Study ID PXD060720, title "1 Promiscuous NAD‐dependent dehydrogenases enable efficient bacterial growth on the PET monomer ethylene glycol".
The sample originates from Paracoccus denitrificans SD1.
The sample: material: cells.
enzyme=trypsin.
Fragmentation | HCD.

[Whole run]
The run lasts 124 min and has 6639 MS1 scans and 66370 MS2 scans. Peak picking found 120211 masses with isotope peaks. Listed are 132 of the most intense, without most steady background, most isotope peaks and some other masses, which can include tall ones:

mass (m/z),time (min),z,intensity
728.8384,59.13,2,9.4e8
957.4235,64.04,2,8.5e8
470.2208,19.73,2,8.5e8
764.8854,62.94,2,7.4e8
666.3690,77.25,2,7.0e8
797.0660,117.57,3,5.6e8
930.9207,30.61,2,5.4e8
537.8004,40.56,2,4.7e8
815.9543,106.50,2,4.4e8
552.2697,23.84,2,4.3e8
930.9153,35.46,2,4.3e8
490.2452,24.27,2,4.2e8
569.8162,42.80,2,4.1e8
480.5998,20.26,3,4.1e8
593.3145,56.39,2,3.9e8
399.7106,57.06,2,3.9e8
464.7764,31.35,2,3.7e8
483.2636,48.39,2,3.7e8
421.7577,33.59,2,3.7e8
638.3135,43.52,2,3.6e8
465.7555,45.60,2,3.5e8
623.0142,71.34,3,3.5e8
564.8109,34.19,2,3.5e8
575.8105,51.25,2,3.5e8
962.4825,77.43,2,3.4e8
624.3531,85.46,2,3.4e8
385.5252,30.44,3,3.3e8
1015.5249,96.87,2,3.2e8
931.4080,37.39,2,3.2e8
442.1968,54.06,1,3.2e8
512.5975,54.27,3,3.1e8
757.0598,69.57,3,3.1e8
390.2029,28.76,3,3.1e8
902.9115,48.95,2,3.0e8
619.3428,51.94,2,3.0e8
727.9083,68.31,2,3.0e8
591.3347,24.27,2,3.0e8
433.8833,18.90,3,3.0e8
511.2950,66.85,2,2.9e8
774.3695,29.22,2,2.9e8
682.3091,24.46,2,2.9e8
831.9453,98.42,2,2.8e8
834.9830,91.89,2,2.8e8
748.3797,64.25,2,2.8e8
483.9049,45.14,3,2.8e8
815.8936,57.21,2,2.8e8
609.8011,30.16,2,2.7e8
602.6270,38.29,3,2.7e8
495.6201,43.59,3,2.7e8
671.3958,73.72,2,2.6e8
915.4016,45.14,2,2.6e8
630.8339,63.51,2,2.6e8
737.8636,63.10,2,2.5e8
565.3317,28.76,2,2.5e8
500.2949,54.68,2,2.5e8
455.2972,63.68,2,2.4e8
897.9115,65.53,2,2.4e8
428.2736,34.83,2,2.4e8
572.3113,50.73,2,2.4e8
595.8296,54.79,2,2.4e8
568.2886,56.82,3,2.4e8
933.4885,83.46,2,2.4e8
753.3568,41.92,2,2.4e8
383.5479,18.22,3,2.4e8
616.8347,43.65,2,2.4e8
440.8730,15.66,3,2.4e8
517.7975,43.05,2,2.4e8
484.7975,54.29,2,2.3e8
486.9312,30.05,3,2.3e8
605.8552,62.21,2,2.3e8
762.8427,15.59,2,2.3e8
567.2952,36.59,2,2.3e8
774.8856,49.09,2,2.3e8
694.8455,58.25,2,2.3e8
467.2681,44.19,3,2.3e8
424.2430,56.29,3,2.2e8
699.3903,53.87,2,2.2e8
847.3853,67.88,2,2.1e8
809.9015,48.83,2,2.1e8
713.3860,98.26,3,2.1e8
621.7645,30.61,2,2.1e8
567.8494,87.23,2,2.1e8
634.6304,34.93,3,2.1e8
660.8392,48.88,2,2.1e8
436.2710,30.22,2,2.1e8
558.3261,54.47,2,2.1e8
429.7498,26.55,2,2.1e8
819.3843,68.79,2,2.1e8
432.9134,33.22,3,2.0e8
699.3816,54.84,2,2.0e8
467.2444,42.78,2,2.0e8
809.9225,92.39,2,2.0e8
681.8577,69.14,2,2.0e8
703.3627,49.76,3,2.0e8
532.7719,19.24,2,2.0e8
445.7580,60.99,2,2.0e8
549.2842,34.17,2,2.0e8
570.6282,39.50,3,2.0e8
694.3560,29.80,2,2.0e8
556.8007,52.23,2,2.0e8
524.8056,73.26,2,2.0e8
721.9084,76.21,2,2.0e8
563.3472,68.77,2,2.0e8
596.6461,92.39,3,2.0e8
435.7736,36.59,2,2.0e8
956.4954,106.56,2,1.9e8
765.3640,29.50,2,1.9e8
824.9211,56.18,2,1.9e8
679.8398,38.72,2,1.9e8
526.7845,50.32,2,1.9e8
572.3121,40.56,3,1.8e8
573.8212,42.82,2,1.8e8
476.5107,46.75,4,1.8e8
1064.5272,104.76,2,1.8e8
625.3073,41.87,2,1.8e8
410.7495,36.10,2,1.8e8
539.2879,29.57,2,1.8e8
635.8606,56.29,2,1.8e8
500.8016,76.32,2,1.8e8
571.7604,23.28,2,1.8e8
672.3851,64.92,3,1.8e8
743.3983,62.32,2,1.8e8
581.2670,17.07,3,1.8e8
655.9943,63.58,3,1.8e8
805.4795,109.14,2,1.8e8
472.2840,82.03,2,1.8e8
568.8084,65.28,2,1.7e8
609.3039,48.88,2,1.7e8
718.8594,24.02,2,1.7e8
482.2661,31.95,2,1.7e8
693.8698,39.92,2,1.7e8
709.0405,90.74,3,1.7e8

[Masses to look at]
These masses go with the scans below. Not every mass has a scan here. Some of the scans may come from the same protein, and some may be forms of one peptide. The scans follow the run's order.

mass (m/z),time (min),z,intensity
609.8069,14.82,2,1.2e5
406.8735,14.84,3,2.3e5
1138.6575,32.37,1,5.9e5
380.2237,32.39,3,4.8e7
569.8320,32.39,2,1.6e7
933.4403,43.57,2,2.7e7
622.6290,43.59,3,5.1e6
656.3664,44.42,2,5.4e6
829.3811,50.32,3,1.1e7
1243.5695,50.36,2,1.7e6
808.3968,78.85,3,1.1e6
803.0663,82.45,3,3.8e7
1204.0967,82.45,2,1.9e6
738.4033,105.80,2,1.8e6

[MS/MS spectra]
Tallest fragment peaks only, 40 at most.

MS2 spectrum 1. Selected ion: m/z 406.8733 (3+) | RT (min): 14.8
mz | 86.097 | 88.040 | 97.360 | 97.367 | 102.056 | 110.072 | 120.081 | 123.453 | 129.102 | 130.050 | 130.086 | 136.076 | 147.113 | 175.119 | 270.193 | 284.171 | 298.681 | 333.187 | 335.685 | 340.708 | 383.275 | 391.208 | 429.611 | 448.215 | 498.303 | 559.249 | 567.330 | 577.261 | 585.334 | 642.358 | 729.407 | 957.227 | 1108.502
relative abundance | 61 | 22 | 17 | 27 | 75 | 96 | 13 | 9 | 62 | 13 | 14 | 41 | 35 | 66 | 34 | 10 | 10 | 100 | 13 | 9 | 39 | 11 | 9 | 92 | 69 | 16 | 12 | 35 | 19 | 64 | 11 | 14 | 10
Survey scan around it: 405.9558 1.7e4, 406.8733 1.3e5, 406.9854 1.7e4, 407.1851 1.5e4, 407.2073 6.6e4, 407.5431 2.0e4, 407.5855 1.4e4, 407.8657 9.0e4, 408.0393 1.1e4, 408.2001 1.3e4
Best candidate: RLIDSGEDGTR [firm, 99%]
Peaks accounted for: y1+ = 175.119; y3+ = 333.187; y4+ = 448.215; y5+ = 577.261; b2+ = 270.193; b3+ = 383.275; b4+ = 498.303; b5+ = 585.334; b6+ = 642.358; y5-H2O+ = 559.249; b5-H2O+ = 567.330; imm(L/I) = 86.097; imm(D) = 88.040; imm(E) = 102.056

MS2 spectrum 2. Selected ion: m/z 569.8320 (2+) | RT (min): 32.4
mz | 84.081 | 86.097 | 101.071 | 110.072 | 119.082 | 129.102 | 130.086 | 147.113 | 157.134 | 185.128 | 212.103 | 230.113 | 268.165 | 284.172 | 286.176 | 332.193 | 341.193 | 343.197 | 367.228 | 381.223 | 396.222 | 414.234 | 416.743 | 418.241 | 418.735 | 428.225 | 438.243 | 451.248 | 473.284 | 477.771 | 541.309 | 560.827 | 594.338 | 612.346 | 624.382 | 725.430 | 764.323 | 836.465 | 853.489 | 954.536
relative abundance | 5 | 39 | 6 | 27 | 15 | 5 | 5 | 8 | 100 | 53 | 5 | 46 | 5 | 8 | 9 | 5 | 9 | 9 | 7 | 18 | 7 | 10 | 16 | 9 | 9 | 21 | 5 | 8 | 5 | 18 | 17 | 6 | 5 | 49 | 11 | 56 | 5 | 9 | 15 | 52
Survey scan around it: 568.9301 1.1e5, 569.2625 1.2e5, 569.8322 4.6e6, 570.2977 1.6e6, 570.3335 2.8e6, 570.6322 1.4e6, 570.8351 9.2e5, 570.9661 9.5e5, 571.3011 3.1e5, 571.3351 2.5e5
Best candidate: AITQLALSGHK [firm, 99%]
Peaks accounted for: y1+ = 147.113; y2+ = 284.172; y3+ = 341.193; y4+ = 428.225; y5+ = 541.309; y6+ = 612.346; y7+ = 725.430; y8+ = 853.489; y9+ = 954.536; y9++ = 477.771; b2+ = 185.128; b3+ = 286.176; b4+ = 414.234; y1-H2O+ = 129.102; y1-NH3+ = 130.086; y6-H2O+ = 594.338; y8-NH3+ = 836.465; y8-H2O++ = 418.241; y8-NH3++ = 418.735; b3-H2O+ = 268.165; b4-H2O+ = 396.222; a2+ = 157.134; p-H2O++ = 560.827; internal TQ-H2O = 212.103; internal TQ = 230.113; internal ITQ = 343.197; imm(K-NH3) = 84.081; imm(L/I) = 86.097; imm(Q) = 101.071; imm(H) = 110.072

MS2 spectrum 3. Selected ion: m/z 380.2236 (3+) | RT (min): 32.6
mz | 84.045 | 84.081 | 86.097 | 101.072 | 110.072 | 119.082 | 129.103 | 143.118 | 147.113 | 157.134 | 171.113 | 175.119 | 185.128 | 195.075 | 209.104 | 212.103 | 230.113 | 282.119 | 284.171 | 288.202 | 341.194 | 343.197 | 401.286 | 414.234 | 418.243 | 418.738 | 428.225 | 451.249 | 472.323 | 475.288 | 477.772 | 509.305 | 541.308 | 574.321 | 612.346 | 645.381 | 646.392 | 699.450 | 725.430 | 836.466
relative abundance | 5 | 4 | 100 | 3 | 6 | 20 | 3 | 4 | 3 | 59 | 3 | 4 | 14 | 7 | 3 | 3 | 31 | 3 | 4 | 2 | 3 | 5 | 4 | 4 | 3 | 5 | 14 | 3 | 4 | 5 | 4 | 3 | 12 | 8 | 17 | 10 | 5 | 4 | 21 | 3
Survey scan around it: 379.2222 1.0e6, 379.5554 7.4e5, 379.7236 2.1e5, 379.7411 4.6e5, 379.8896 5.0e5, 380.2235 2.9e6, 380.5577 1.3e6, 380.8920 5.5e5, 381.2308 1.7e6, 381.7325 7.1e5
Same neutral mass as scan 2, in a different charge state and at about the same time. The peaks in common include that scan's y1+, y2+, y3+, y4+, y5+, y6+, y7+ and y9++.
Best candidate: AITQLALSGHK [firm, 99%]
Peaks accounted for: y1+ = 147.113; y2+ = 284.171; y3+ = 341.194; y4+ = 428.225; y5+ = 541.308; y6+ = 612.346; y7+ = 725.430; y9++ = 477.772; b2+ = 185.128; b4+ = 414.234; y1-H2O+ = 129.103; y8-NH3+ = 836.466; y8-H2O++ = 418.243; y8-NH3++ = 418.738; b5-H2O+ = 509.305; a2+ = 157.134; internal TQ-H2O = 212.103; internal TQ = 230.113; internal SGH = 282.119; internal ITQ = 343.197; imm(Q-NH3) = 84.045; imm(K-NH3) = 84.081; imm(L/I) = 86.097; imm(Q) = 101.072; imm(H) = 110.072

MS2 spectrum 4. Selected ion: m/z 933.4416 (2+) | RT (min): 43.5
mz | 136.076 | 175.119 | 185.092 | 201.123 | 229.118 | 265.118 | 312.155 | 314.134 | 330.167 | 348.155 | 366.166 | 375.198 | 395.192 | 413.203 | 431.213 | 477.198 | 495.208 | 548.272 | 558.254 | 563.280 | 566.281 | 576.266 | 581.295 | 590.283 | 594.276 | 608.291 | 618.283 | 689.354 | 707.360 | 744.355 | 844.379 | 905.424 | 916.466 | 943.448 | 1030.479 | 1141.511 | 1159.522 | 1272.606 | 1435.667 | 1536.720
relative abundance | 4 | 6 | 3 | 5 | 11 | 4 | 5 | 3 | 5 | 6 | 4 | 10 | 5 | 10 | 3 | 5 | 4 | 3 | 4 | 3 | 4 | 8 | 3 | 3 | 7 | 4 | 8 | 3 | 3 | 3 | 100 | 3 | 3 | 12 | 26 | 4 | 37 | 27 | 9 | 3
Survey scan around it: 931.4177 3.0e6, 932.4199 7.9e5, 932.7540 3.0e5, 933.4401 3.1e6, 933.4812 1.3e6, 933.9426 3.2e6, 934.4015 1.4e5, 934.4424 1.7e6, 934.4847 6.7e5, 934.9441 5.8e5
Best candidate: VETTYIESVPEGADAER [firm, 99%]
Peaks accounted for: y1+ = 175.119; y3+ = 375.198; y6+ = 618.283; y8+ = 844.379; y9+ = 943.448; y10+ = 1030.479; y11+ = 1159.522; y12+ = 1272.606; y13+ = 1435.667; y14+ = 1536.720; b2+ = 229.118; b3+ = 330.167; b4+ = 431.213; b5+ = 594.276; b6+ = 707.360; y11-H2O+ = 1141.511; b3-H2O+ = 312.155; b4-H2O+ = 413.203; b5-H2O+ = 576.266; b6-H2O+ = 689.354; b8-H2O+ = 905.424; a2+ = 201.123; a5+ = 566.281; internal TY = 265.118; internal TTY-H2O = 348.155; internal TTY = 366.166; internal ETTY = 495.208; imm(Y) = 136.076

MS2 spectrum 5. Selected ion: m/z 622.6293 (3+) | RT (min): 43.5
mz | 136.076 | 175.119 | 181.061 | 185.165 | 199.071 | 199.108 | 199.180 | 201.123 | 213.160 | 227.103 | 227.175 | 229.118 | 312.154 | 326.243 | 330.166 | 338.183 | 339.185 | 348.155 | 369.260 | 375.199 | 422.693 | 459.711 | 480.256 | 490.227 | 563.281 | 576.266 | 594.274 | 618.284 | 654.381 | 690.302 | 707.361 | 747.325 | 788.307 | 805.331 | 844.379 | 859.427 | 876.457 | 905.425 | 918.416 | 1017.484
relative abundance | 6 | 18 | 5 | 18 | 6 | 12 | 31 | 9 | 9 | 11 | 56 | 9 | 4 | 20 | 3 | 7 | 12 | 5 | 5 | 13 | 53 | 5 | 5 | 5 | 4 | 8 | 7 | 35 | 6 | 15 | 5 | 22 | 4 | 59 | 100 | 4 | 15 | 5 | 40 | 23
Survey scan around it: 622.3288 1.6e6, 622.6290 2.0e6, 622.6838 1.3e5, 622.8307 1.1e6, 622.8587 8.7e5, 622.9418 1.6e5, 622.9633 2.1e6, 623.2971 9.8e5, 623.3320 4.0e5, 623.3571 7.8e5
Same neutral mass as scan 4, in a different charge state and at about the same time. Shared peaks include that scan's b2+, b3+, b5+, b6+, y1+, y3+, y6+ and y8+.
Best candidate: VETTYIESVPEGADAER [firm, 99%]
Peaks accounted for: y1+ = 175.119; y3+ = 375.199; y4+ = 490.227; y6+ = 618.284; y7+ = 747.325; y8+ = 844.379; y8++ = 422.693; b2+ = 229.118; b3+ = 330.166; b5+ = 594.274; b6+ = 707.361; b3-H2O+ = 312.154; b5-H2O+ = 576.266; b8-H2O+ = 905.425; a2+ = 201.123; internal PE-CO = 199.108; internal PE = 227.103; imm(Y) = 136.076
Probable second peptide in the scan: LLVIDGEEEAR, 2+, precursor 622.33. Ions: b2+ = 227.175; b3+ = 326.243; y6+ = 690.302; y7+ = 805.331; y8+ = 918.416; y9+ = 1017.484

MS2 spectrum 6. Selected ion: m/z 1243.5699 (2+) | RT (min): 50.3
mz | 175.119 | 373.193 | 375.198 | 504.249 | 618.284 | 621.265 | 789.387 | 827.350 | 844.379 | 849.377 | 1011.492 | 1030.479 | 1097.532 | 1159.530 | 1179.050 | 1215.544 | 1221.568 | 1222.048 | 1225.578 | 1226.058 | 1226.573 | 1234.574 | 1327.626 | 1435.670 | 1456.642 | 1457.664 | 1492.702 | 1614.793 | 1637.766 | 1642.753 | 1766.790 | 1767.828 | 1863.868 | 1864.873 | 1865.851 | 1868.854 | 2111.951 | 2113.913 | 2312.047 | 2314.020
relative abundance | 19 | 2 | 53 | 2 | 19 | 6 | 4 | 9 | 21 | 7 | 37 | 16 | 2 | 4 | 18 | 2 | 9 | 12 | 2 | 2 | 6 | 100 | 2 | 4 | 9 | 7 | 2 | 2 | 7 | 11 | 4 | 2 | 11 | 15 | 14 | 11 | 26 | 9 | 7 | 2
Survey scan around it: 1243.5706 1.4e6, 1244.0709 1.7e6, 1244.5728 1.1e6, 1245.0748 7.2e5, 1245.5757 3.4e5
Against scan 4, this peptide measures about 620.26 Da heavier. The peaks in common include scan 4's y1+, y3+, y6+, y8+, y10+, y11+ and y13+. Shifted by that mass: scan 4's b2+ to 849.377 (b7+ here), b6+ to 1327.626 (b11+ here).
Best candidate: EYGDRVETTYIESVPEGADAER [firm, 99%]
Peaks accounted for: y1+ = 175.119; y3+ = 375.198; y6+ = 618.284; y8+ = 844.379; y10+ = 1030.479; y11+ = 1159.530; y13+ = 1435.670; y15+ = 1637.766; y16+ = 1766.790; y17+ = 1865.851; y18++ = 1011.492; y20++ = 1097.532; y21++ = 1179.050; b5+ = 621.265; b7+ = 849.377; b11+ = 1327.626; b12+ = 1456.642; b14+ = 1642.753; b16+ = 1868.854; b19+ = 2111.951; b21+ = 2312.047; y8-NH3+ = 827.350; p-H2O++ = 1234.574

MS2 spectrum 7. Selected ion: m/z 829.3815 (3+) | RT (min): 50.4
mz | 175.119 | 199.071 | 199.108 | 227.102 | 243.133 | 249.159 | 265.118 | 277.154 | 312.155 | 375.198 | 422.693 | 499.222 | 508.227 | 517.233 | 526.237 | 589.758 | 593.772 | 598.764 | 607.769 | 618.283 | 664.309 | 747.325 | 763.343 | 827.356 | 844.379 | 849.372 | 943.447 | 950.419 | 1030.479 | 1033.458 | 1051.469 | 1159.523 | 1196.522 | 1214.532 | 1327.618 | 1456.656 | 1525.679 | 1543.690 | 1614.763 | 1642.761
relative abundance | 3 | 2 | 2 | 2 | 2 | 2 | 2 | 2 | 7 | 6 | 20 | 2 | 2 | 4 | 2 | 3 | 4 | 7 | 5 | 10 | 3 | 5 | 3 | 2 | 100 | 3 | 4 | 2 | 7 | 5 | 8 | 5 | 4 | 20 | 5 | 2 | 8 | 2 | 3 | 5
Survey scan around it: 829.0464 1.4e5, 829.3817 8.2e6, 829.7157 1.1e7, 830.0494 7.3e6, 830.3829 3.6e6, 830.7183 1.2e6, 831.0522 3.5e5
The same neutral mass as scan 6, at another charge and at about the same time. Shared peaks include scan 6's b12+, b14+, y1+, y3+, y6+, y8+, y10+ and y11+.
Best candidate: EYGDRVETTYIESVPEGADAER [firm, 99%]
Peaks accounted for: y1+ = 175.119; y3+ = 375.198; y6+ = 618.283; y7+ = 747.325; y8+ = 844.379; y8++ = 422.693; y9+ = 943.447; y10+ = 1030.479; y11+ = 1159.523; b7+ = 849.372; b8+ = 950.419; b9+ = 1051.469; b9++ = 526.237; b10+ = 1214.532; b10++ = 607.769; b11+ = 1327.618; b11++ = 664.309; b12+ = 1456.656; b13+ = 1543.690; b14+ = 1642.761; y8-NH3+ = 827.356; b9-H2O+ = 1033.458; b9-H2O++ = 517.233; b10-H2O+ = 1196.522; b10-H2O++ = 598.764; b13-H2O+ = 1525.679; b13-H2O++ = 763.343; a2+ = 265.118; a14+ = 1614.763; internal PE-CO = 199.108; internal PE = 227.102; internal IE = 243.133; internal YI-CO = 249.159; internal YI = 277.154

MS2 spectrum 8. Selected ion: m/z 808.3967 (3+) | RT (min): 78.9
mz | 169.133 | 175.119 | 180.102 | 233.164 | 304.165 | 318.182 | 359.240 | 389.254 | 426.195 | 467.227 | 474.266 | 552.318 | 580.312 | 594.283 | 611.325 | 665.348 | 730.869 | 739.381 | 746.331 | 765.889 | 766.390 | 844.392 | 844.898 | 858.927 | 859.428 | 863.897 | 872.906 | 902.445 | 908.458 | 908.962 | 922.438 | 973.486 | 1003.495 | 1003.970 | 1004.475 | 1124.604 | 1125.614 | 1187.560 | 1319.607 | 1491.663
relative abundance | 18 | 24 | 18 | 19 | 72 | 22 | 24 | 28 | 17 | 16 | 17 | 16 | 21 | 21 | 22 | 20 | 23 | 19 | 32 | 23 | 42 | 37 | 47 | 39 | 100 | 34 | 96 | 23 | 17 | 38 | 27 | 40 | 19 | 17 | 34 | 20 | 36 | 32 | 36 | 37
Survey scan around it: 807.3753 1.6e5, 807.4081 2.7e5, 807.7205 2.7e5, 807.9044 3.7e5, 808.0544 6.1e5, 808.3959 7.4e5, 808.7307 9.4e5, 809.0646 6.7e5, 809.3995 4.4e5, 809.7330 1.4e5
Best candidate: VGFIYVGPVGDGGW[+15.9949]TYQHDLAR [fair, 70%]
Peaks accounted for: y1+ = 175.119; y3+ = 359.240; y4+ = 474.266; y5+ = 611.325; y6+ = 739.381; y7+ = 902.445; y8+ = 1003.495; y11+ = 1319.607; y13+ = 1491.663; y13++ = 746.331; y15++ = 844.392; y16++ = 872.906; y17++ = 922.438; y18++ = 1003.970; b3+ = 304.165; b5+ = 580.312; y9-H2O+ = 1187.560; y9-H2O++ = 594.283; y16-H2O++ = 863.897; a5+ = 552.318; internal GFI = 318.182; internal PVGDG = 426.195; y15++ iso1 = 844.898; y18++ iso1 = 1004.475

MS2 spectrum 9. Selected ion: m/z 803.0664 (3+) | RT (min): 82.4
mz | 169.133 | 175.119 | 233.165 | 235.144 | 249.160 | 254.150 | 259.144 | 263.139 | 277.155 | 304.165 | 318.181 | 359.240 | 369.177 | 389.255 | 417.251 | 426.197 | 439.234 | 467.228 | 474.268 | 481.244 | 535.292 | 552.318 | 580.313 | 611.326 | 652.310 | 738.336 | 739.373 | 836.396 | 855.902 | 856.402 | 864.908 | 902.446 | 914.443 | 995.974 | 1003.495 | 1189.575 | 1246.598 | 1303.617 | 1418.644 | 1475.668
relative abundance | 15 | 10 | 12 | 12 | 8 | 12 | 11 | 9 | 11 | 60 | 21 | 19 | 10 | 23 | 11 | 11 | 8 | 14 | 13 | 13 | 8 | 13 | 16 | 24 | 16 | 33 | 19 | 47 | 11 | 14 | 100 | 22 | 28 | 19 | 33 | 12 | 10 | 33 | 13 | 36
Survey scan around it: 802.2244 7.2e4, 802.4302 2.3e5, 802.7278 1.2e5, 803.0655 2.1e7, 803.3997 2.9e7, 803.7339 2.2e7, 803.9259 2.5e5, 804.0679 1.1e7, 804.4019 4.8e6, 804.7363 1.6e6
Best candidate: VGFIYVGPVGDGGWTYQHDLAR [firm, 99%]
Peaks accounted for: y1+ = 175.119; y3+ = 359.240; y4+ = 474.268; y5+ = 611.326; y7+ = 902.446; y8+ = 1003.495; y9+ = 1189.575; y10+ = 1246.598; y11+ = 1303.617; y11++ = 652.310; y12+ = 1418.644; y13+ = 1475.668; y13++ = 738.336; y15++ = 836.396; y16++ = 864.908; y17++ = 914.443; y18++ = 995.974; b3+ = 304.165; b4+ = 417.251; b5+ = 580.313; y16-H2O++ = 855.902; y16-NH3++ = 856.402; a4+ = 389.255; a5+ = 552.318; internal YV-CO = 235.144; internal IY-CO = 249.160; internal VGP = 254.150; internal YV = 263.139; internal IY = 277.155; internal GFI = 318.181; internal PVGD = 369.177; internal PVGDG = 426.197; internal GFIY = 481.244

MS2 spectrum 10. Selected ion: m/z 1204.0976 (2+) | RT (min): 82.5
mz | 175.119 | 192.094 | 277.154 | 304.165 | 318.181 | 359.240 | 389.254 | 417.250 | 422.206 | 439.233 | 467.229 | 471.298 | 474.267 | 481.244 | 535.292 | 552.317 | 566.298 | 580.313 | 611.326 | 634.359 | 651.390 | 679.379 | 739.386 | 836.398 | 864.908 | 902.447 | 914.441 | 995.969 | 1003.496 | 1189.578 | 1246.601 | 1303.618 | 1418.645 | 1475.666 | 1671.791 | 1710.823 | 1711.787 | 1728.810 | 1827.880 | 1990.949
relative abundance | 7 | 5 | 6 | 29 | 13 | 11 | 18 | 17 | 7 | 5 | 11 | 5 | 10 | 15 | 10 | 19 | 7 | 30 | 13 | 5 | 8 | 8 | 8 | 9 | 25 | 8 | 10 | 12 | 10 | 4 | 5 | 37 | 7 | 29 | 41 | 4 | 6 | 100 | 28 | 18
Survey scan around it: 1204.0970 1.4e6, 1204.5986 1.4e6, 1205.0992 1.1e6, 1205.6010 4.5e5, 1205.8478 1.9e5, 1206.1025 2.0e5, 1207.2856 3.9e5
Same neutral mass as scan 9, at another charge and at about the same time. Shared peaks include scan 9's y10+, y11+, y12+, y13+, y15++, y16++, y17++ and y18++.
Best candidate: VGFIYVGPVGDGGWTYQHDLAR [firm, 99%]
Peaks accounted for: y1+ = 175.119; y3+ = 359.240; y4+ = 474.267; y5+ = 611.326; y6+ = 739.386; y7+ = 902.447; y8+ = 1003.496; y9+ = 1189.578; y10+ = 1246.601; y11+ = 1303.618; y12+ = 1418.645; y13+ = 1475.666; y15+ = 1671.791; y15++ = 836.398; y16+ = 1728.810; y16++ = 864.908; y17+ = 1827.880; y17++ = 914.441; y18+ = 1990.949; y18++ = 995.969; b3+ = 304.165; b4+ = 417.250; b5+ = 580.313; b6+ = 679.379; y16-NH3+ = 1711.787; a4+ = 389.254; a5+ = 552.317; a6+ = 651.390; internal IY = 277.154; internal GFI = 318.181; internal GFIY = 481.244

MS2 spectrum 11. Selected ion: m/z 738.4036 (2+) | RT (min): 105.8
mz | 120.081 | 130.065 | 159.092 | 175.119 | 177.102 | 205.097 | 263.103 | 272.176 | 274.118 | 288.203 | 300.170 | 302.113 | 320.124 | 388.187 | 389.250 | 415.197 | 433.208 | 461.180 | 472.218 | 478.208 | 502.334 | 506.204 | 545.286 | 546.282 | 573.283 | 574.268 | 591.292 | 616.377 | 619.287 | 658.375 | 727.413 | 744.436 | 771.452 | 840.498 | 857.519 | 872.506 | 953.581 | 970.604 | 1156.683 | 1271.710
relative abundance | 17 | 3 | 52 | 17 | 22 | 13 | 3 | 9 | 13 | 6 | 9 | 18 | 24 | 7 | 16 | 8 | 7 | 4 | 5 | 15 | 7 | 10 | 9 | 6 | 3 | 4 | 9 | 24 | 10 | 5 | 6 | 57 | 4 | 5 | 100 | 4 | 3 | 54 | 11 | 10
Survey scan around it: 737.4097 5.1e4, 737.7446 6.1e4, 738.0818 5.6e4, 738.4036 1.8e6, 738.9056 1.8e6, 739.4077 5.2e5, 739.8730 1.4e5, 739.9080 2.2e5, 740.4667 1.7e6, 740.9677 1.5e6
Best candidate: GFDWLLQNLTIR [firm, 99%]
Peaks accounted for: y1+ = 175.119; y2+ = 288.203; y3+ = 389.250; y4+ = 502.334; y5+ = 616.377; y6+ = 744.436; y7+ = 857.519; y8+ = 970.604; y9+ = 1156.683; y10+ = 1271.710; b2+ = 205.097; b3+ = 320.124; b4+ = 506.204; b5+ = 619.287; y6-NH3+ = 727.413; y7-NH3+ = 840.498; y8-NH3+ = 953.581; b3-H2O+ = 302.113; a2+ = 177.102; a4+ = 478.208; a5+ = 591.292; internal FD = 263.103; internal WL-CO = 272.176; internal WL = 300.170; internal DWL = 415.197; imm(F) = 120.081; imm(W) = 159.092

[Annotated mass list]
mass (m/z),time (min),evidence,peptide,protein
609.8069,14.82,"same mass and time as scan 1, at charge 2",RLIDSGEDGTR,"Multisubunit potassium/proton antiporter, PhaB subunit / multisubunit potassium/proton antiporter, PhaA subunit (A1B1K0)"
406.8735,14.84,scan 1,RLIDSGEDGTR,"Multisubunit potassium/proton antiporter, PhaB subunit / multisubunit potassium/proton antiporter, PhaA subunit (A1B1K0)"
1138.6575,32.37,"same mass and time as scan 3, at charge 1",AITQLALSGHK,Nucleoside-binding protein (A1B2W9)
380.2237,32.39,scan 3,AITQLALSGHK,Nucleoside-binding protein (A1B2W9)
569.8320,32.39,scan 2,AITQLALSGHK,Nucleoside-binding protein (A1B2W9)
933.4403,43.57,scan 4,VETTYIESVPEGADAER,Nucleoside-binding protein (A1B2W9)
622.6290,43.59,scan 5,VETTYIESVPEGADAER,Nucleoside-binding protein (A1B2W9)
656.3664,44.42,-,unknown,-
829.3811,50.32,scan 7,EYGDRVETTYIESVPEGADAER,Nucleoside-binding protein (A1B2W9)
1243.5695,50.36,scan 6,EYGDRVETTYIESVPEGADAER,Nucleoside-binding protein (A1B2W9)
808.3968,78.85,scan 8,VGFIYVGPVGDGGW[+15.9949]TYQHDLAR (uncertain),"Nucleoside-binding protein (A1B2W9), if the peptide is right"
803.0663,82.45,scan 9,VGFIYVGPVGDGGWTYQHDLAR,Nucleoside-binding protein (A1B2W9)
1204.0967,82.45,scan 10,VGFIYVGPVGDGGWTYQHDLAR,Nucleoside-binding protein (A1B2W9)
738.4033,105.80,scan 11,GFDWLLQNLTIR,"Multisubunit potassium/proton antiporter, PhaB subunit / multisubunit potassium/proton antiporter, PhaA subunit (A1B1K0)"

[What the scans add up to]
- Scans 1 and 11: 2 peptides of Multisubunit potassium/proton antiporter, PhaB subunit / multisubunit potassium/proton antiporter, PhaA subunit (Pden_1289, A1B1K0). These scans cover residues 529-539 and 549-560 of its 959 residues.
- Scans 2, 3, 4, 5, 6, 7, 9 and 10: 4 peptides of Nucleoside-binding protein (Pden_1766, A1B2W9). These scans cover residues 30-51 and 57-89 of its 358 residues. Scan 8 may belong here too.